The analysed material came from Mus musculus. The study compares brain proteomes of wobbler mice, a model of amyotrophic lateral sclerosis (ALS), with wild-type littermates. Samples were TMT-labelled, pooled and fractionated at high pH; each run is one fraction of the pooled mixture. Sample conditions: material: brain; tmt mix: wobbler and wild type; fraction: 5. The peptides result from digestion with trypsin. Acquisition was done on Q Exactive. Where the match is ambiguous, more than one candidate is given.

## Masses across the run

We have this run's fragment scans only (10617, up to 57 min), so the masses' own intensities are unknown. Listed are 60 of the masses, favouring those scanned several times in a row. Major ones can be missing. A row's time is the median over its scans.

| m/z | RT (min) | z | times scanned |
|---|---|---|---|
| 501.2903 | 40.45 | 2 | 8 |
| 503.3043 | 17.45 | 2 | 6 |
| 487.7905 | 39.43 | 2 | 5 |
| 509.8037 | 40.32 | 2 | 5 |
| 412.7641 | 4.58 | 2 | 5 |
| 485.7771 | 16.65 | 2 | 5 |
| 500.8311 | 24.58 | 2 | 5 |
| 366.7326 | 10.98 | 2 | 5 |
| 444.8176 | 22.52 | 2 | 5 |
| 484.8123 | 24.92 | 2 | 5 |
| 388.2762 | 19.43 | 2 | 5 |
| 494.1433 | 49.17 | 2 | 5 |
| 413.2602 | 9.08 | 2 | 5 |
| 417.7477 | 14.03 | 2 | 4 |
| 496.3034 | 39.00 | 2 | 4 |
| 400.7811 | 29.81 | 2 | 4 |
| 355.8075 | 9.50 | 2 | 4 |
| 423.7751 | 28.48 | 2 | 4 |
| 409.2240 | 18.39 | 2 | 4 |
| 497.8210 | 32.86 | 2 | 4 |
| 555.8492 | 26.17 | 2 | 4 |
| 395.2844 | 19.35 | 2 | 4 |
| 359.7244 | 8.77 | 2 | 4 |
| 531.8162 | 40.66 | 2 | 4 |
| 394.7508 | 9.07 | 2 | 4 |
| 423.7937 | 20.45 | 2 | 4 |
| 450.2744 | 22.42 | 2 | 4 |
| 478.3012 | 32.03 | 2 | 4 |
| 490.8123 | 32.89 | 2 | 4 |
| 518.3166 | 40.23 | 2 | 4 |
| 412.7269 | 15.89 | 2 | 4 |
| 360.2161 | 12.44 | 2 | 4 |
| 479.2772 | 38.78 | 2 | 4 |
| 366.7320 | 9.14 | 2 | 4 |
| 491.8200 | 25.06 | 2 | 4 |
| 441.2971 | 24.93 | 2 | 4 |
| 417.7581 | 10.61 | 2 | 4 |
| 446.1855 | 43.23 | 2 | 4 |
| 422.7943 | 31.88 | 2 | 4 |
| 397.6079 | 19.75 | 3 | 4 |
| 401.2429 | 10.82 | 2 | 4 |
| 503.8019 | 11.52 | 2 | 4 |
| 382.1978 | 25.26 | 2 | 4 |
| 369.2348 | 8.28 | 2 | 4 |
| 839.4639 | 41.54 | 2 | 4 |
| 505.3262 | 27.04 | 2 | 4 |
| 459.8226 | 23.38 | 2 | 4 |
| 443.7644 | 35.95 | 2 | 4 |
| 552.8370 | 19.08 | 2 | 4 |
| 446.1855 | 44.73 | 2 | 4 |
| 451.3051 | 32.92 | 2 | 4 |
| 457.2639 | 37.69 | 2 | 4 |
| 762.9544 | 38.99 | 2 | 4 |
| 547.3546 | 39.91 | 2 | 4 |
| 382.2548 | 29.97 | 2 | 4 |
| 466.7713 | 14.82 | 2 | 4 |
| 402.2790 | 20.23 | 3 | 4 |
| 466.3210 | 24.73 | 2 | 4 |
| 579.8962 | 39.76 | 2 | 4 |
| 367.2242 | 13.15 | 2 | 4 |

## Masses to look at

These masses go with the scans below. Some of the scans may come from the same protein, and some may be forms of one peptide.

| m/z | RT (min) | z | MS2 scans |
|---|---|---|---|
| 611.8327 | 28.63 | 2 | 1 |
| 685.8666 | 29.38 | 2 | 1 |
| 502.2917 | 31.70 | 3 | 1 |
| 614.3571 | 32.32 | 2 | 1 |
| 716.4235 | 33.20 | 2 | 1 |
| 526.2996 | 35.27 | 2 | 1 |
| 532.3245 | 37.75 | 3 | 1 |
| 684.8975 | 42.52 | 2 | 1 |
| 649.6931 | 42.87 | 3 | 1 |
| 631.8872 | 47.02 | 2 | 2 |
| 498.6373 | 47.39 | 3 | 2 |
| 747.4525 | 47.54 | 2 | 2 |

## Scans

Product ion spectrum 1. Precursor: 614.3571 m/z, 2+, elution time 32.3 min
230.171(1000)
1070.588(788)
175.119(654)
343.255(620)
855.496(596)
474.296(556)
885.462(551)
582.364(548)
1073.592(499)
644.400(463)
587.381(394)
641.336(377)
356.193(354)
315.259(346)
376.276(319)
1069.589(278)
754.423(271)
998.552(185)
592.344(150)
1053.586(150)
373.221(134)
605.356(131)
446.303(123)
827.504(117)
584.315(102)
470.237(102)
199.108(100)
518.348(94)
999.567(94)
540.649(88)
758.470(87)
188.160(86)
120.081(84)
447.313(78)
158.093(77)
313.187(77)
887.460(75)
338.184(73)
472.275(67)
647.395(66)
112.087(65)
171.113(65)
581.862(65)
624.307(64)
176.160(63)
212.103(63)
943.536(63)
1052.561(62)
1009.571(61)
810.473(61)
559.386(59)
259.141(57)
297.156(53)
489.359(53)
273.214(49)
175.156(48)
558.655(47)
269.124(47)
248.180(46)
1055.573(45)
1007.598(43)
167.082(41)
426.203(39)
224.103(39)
Peak assignments:
* 112.09 = immonium R-17
* 158.09 = y1-17
* 171.11 = int LG
* 175.12 = y1
* 199.11 = int PT
* 212.10 = int PN
* 230.17 = intact tag
* 259.14 = y2-17
* 269.12 = int GPN
* 315.26 = a1
* 343.26 = b1
* 356.19 = y3-17
* 373.22 = y3
* 446.30 = a2
* 470.24 = y4-17
* 474.30 = b2
* 559.39 = a3
* 584.32 = y5
* 587.38 = b3
* 605.36 = parent-18^2
* 624.31 = y6-17
* 641.34 = y6
* 644.40 = b4
* 754.42 = y7
* 827.50 = a6
* 855.50 = b6
* 885.46 = y8
Sequence: [TMT6plex]-LMLGPNPTR, very strong

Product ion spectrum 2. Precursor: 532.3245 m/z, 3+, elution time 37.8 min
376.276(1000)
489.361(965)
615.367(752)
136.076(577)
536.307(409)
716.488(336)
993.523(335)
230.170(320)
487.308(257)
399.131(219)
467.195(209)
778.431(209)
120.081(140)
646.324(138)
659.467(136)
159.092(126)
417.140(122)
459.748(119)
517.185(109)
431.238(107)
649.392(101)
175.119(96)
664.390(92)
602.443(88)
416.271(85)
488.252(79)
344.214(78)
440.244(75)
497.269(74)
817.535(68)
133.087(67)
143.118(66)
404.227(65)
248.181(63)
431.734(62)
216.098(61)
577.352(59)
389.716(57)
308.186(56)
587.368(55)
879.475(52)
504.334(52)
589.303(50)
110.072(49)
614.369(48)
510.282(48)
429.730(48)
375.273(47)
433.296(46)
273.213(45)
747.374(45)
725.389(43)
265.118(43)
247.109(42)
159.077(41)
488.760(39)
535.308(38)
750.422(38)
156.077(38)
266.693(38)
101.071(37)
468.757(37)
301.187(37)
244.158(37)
Peak assignments:
* 101.07 = immonium Q
* 136.08 = immonium Y
* 159.08 = int TG
* 216.10 = int TGG
* 230.17 = intact tag
* 247.11 = int YT-18
* 265.12 = int YT
* 376.28 = y1
* 416.27 = b2
* 487.31 = b3
* 489.36 = y2
* 587.37 = a4
* 602.44 = y3
* 615.37 = b4
* 659.47 = y4
* 716.49 = y5
* 778.43 = b5
* 817.54 = y6
* 879.48 = b6
* 993.52 = b8
Sequence: [TMT6plex]-SVAQYTGGIIK[TMT6plex], very strong
Probably mixed in: [TMT6plex]-VFTSWTGGGAAASR [z=3] - y1 175.12, y4 404.23, b3 577.35, y7 589.30, y8 646.32, b4 664.39, y9 747.37

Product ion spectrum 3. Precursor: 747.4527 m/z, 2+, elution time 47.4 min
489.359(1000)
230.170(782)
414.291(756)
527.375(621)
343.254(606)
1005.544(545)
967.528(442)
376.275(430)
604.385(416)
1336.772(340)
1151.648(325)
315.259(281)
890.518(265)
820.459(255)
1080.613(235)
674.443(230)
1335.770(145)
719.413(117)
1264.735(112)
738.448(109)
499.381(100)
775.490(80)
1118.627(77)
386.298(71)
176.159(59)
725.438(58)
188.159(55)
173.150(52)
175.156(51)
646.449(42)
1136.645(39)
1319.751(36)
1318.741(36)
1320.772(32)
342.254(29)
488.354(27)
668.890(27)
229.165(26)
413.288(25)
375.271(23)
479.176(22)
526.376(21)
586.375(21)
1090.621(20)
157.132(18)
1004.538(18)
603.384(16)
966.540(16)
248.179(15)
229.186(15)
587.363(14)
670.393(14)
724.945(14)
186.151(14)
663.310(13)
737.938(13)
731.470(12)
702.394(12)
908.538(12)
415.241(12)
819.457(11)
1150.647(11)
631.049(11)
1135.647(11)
Peak assignments:
* 230.17 = intact tag
* 315.26 = a1
* 343.25 = b1
* 376.28 = y1
* 386.30 = a2
* 414.29 = b2
* 479.18 = int FTDD
* 489.36 = y2
* 499.38 = a3
* 527.38 = b3
* 586.38 = y3-18
* 587.36 = y3-17
* 604.39 = y3
* 646.45 = a4
* 674.44 = b4
* 719.41 = y4
* 738.45 = parent-18^2
* 775.49 = b5
* 820.46 = y5
* 890.52 = b6
* 967.53 = y6
* 1005.54 = b7
* 1080.61 = y7
* 1118.63 = b8
* 1151.65 = y8
Sequence: [TMT6plex]-LAIFTDDIK[TMT6plex], very strong

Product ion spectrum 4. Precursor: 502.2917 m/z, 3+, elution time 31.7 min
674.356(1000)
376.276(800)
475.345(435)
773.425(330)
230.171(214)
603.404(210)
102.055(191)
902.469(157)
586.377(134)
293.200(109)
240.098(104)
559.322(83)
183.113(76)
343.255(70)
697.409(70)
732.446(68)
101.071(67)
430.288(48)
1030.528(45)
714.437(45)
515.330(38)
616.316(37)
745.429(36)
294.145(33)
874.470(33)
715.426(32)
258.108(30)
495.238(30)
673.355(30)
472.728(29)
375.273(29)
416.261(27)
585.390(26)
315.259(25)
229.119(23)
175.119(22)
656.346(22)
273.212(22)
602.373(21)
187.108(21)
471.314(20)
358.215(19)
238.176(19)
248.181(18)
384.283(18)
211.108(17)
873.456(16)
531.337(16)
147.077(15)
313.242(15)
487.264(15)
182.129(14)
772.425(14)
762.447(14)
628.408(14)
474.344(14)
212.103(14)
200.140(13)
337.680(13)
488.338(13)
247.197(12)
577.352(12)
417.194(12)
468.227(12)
Peak assignments:
* 101.07 = immonium Q
* 102.06 = immonium E
* 211.11 = int VE-18
* 229.12 = int VE
* 230.17 = intact tag
* 238.18 = y2^2
* 240.10 = int EQ-18
* 258.11 = int EQ
* 315.26 = a1
* 343.26 = b1
* 358.22 = y4-17^2
* 376.28 = y1
* 416.26 = y5^2
* 430.29 = b2
* 475.35 = y2
* 531.34 = a3
* 585.39 = y3-18
* 586.38 = y3-17
* 603.40 = y3
* 656.35 = b4-18
* 674.36 = b4
* 714.44 = y4-18
* 715.43 = y4-17
* 732.45 = y4
* 745.43 = a5
* 773.43 = b5
* 874.47 = a6
* 902.47 = b6
* 1030.53 = b7
Sequence: [TMT6plex]-LSEDVEQVK[TMT6plex], very strong

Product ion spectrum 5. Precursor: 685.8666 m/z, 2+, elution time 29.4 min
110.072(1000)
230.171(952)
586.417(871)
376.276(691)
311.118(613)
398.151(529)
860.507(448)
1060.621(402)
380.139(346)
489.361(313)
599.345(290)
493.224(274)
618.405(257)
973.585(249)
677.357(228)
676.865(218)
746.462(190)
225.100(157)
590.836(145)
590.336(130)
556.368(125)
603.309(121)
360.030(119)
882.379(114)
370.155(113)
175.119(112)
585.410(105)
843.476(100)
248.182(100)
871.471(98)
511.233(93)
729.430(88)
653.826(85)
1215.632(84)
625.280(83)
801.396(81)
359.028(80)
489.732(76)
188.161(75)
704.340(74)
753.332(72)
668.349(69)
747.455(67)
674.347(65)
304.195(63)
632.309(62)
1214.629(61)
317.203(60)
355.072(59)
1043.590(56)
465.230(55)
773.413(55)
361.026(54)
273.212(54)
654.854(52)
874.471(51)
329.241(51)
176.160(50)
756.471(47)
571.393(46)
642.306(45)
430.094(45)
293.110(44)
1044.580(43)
Peak assignments:
* 110.07 = immonium H
* 225.10 = int HS
* 230.17 = intact tag
* 293.11 = b2-18
* 311.12 = b2
* 370.16 = a3
* 376.28 = y1
* 380.14 = b3-18
* 398.15 = b3
* 489.36 = y2
* 493.22 = b4-18
* 511.23 = b4
* 590.34 = y8-18^2
* 590.84 = y8-17^2
* 599.35 = y8^2
* 618.41 = y3
* 625.28 = b5
* 676.87 = parent-18^2
* 677.36 = parent-17^2
* 729.43 = y4-17
* 746.46 = y4
* 753.33 = b6
* 843.48 = y5-17
* 860.51 = y5
* 882.38 = b7
* 973.59 = y6
* 1043.59 = y7-17
* 1060.62 = y7
Sequence: [Acetyl]-MHSLNQEIK[TMT6plex], very strong

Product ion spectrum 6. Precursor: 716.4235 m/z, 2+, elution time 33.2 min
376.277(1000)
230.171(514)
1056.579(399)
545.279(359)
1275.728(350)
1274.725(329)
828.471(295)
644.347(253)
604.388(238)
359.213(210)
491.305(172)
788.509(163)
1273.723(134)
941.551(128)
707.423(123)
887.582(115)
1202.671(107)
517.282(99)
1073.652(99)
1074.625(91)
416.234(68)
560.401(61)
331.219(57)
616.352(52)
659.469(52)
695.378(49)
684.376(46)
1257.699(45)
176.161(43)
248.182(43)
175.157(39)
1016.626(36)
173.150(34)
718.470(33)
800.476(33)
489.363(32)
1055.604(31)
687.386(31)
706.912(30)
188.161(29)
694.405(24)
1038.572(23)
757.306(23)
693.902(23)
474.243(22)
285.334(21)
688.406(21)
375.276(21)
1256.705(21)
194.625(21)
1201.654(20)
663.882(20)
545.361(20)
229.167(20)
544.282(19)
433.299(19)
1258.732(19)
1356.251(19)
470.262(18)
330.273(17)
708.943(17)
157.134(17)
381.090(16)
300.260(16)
Peak assignments:
* 230.17 = intact tag
* 331.22 = a1
* 359.21 = b1
* 376.28 = y1
* 416.23 = b2
* 491.31 = y2
* 517.28 = a3
* 545.28 = b3
* 604.39 = y3
* 616.35 = a4
* 644.35 = b4
* 707.42 = parent-18^2
* 788.51 = y5
* 800.48 = a6
* 828.47 = b6
* 887.58 = y6
* 941.55 = b7
* 1016.63 = y7
* 1038.57 = b8-18
* 1056.58 = b8
* 1073.65 = y8
Sequence: [TMT6plex]-EGEVAIIDK[TMT6plex], very strong

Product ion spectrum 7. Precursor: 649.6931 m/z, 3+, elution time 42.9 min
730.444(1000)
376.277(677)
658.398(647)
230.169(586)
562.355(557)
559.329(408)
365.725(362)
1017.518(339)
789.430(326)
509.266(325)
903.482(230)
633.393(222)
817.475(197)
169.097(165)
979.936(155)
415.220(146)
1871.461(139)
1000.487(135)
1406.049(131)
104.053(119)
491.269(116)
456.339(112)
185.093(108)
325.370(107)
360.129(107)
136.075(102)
Peak assignments:
* 104.05 = immonium M
* 169.10 = int PA
* 185.09 = int SP
* 230.17 = intact tag
* 365.73 = y4^2
* 376.28 = y1
* 559.33 = b3
* 562.36 = y2
* 633.39 = y3
* 658.40 = b4
* 730.44 = y4
* 789.43 = b5
* 817.48 = y5
* 903.48 = b6
* 1000.49 = b7-17
* 1017.52 = b7
Sequence: [TMT6plex]-TEVVMNNLSPAWK[TMT6plex], very strong

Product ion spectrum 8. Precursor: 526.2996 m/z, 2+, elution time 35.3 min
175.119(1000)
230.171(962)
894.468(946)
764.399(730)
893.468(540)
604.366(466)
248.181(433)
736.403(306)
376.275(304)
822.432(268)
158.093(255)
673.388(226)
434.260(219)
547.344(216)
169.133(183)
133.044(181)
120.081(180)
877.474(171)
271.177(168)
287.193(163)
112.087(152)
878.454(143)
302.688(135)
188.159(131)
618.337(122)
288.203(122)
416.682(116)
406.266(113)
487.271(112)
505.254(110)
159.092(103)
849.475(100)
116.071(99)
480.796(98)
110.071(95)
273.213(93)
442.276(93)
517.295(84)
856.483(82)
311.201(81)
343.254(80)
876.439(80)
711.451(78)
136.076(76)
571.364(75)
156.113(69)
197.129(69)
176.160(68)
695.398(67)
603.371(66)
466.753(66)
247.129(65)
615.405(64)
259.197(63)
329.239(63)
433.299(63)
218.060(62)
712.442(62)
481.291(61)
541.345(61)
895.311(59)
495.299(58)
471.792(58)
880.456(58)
Peak assignments:
* 112.09 = immonium R-17
* 120.08 = immonium F
* 133.04 = immonium C(cam)
* 158.09 = y1-17
* 175.12 = y1
* 230.17 = intact tag
* 259.20 = a1
* 271.18 = y2-17
* 287.19 = b1
* 288.20 = y2
* 406.27 = a2
* 434.26 = b2
* 505.25 = y4
* 517.30 = parent-18^2
* 547.34 = b3
* 604.37 = b4
* 618.34 = y5
* 736.40 = a5
* 764.40 = b5
* 877.47 = b6
Sequence: [TMT6plex]-GFLGC[Carbamidomethyl]IR, very strong

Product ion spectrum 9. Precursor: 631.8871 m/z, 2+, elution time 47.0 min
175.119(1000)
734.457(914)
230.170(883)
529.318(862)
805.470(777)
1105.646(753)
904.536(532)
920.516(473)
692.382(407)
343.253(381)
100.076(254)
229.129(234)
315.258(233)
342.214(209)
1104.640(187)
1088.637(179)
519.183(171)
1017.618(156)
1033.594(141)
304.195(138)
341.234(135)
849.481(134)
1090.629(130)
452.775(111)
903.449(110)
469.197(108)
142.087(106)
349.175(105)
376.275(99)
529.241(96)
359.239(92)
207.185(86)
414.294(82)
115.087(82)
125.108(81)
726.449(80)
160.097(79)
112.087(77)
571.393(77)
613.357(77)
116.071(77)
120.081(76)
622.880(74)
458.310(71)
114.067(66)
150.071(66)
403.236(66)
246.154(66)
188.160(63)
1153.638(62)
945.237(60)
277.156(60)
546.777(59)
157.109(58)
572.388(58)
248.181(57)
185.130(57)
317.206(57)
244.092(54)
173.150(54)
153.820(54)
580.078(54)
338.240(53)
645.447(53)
Peak assignments:
* 112.09 = immonium R-17
* 157.11 = y1-18
* 175.12 = y1
* 185.13 = int LA
* 229.13 = y2-17
* 230.17 = intact tag
* 246.15 = y2
* 277.16 = int YL
* 315.26 = a1
* 342.21 = y3-17
* 343.25 = b1
* 359.24 = y3
* 414.29 = b2
* 458.31 = y4
* 529.32 = b3
* 571.39 = y5
* 622.88 = parent-18^2
* 692.38 = b4
* 734.46 = y6
* 805.47 = b5
* 849.48 = y7
* 904.54 = b6
* 920.52 = y8
* 1017.62 = b7
* 1088.64 = b8
Sequence: [TMT6plex]-LADYLVLAR, very strong

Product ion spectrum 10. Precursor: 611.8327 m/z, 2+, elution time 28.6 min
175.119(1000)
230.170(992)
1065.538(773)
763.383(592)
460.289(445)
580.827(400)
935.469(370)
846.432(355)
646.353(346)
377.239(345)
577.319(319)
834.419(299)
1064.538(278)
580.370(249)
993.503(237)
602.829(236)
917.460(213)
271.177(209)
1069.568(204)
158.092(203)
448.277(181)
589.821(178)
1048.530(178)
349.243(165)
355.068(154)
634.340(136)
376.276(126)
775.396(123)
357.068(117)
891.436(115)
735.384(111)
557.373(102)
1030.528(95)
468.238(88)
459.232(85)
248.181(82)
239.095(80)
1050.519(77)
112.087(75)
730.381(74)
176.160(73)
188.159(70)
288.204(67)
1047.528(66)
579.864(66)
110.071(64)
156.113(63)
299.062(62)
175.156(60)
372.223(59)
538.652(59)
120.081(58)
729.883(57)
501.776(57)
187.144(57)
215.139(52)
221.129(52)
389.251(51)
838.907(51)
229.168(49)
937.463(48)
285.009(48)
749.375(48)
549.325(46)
Peak assignments:
* 112.09 = immonium R-17
* 120.08 = immonium F
* 158.09 = y1-17
* 175.12 = y1
* 187.14 = int TL-28
* 215.14 = int TL
* 230.17 = intact tag
* 271.18 = y2-17
* 288.20 = y2
* 349.24 = a1
* 372.22 = y3-17
* 377.24 = b1
* 389.25 = y3
* 448.28 = b2
* 460.29 = y4
* 549.33 = a3
* 577.32 = b3
* 602.83 = parent-18^2
* 634.34 = b4
* 646.35 = y6
* 735.38 = a5
* 763.38 = b5
* 775.40 = y7
* 834.42 = b6
* 846.43 = y8
* 917.46 = b7-18
* 935.47 = b7
Sequence: [TMT6plex]-FAEGEATLR, very strong

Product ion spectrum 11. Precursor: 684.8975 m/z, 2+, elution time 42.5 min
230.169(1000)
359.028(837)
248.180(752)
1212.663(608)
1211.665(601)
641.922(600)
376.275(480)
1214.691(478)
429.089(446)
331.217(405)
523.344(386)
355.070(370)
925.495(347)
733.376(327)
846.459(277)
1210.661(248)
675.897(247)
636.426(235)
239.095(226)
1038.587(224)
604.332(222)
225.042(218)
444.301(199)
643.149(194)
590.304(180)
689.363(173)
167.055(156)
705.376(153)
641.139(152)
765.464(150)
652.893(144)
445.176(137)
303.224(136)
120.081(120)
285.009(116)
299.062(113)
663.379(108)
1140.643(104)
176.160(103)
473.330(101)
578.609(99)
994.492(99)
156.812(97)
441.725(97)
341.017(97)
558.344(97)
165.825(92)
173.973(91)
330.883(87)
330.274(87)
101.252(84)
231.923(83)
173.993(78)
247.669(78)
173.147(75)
Peak assignments:
* 120.08 = immonium F
* 230.17 = intact tag
* 303.22 = a1
* 331.22 = b1
* 376.28 = y1
* 444.30 = b2
* 523.34 = y2
* 604.33 = b3
* 636.43 = y3
* 675.90 = parent-18^2
* 705.38 = a4
* 733.38 = b4
* 765.46 = y4
* 846.46 = b5
* 925.50 = y5
* 1038.59 = y6
Sequence: [TMT6plex]-TLC[Carbamidomethyl]EIFK[TMT6plex], very strong

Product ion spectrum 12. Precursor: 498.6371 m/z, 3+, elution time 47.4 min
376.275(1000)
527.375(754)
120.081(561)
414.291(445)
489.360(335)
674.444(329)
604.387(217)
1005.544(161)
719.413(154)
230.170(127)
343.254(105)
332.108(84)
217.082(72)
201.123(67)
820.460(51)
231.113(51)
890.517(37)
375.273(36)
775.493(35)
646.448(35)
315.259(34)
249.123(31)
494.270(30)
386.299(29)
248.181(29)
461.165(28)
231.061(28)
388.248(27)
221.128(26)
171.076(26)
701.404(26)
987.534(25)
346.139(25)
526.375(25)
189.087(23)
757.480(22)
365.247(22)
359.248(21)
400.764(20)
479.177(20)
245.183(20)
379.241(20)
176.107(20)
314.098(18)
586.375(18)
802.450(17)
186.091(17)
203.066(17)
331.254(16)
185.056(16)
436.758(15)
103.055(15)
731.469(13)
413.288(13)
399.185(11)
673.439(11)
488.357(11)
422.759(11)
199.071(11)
Same neutral mass as scan 3, at another charge and at about the same time. The peaks in common include that scan's b5, b6, b7, y1, y2, y3, y4 and y5.
Peak assignments:
* 120.08 = immonium F
* 189.09 = int TD-28
* 199.07 = int TD-18
* 203.07 = int DD-28
* 217.08 = int TD
* 221.13 = int FT-28
* 230.17 = intact tag
* 231.06 = int DD
* 231.11 = int FT-18
* 245.18 = y2^2
* 249.12 = int FT
* 314.10 = int TDD-18
* 315.26 = a1
* 332.11 = int TDD
* 343.25 = b1
* 359.25 = y1-17
* 376.28 = y1
* 386.30 = a2
* 414.29 = b2
* 479.18 = int FTDD
* 489.36 = y2
* 527.38 = b3
* 586.38 = y3-18
* 604.39 = y3
* 646.45 = a4
* 674.44 = b4
* 701.40 = y4-18
* 719.41 = y4
* 757.48 = b5-18
* 775.49 = b5
* 802.45 = y5-18
* 820.46 = y5
* 890.52 = b6
* 987.53 = b7-18
* 1005.54 = b7
Sequence: [TMT6plex]-LAIFTDDIK[TMT6plex], very strong

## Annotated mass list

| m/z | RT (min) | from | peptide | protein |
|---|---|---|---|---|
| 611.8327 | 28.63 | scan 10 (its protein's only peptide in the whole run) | [TMT6plex]-FAEGEATLR | Qars1 (rests on one peptide) |
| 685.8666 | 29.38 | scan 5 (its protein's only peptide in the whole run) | [Acetyl]-MHSLNQEIK[TMT6plex] | Dusp19 (rests on one peptide) |
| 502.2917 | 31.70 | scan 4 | [TMT6plex]-LSEDVEQVK[TMT6plex] | Stx1b |
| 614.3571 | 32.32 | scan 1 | [TMT6plex]-LMLGPNPTR | RIKEN cDNA 2410002F23 gene (Q3TE80) |
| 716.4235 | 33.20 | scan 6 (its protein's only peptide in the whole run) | [TMT6plex]-EGEVAIIDK[TMT6plex] | Cnksr2 (rests on one peptide) |
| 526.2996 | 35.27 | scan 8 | [TMT6plex]-GFLGC[Carbamidomethyl]IR | Cntnap2 (or a close relative) |
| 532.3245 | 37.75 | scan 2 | [TMT6plex]-SVAQYTGGIIK[TMT6plex] | Pmpca |
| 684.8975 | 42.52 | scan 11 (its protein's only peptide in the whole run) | [TMT6plex]-TLC[Carbamidomethyl]EIFK[TMT6plex] | Nos1 (rests on one peptide) |
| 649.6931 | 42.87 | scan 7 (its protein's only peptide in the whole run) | [TMT6plex]-TEVVMNNLSPAWK[TMT6plex] | Cpne4 (rests on one peptide) |
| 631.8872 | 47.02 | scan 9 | [TMT6plex]-LADYLVLAR | Acsbg1 |
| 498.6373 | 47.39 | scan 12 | [TMT6plex]-LAIFTDDIK[TMT6plex] | Stx1b |
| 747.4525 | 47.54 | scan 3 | [TMT6plex]-LAIFTDDIK[TMT6plex] | Stx1b |

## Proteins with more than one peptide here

- Scans 3, 4 and 12: 2 peptides of Syntaxin-1B (Stx1b, P61264). These scans cover residues 46-54 and 173-181 of its 288 residues.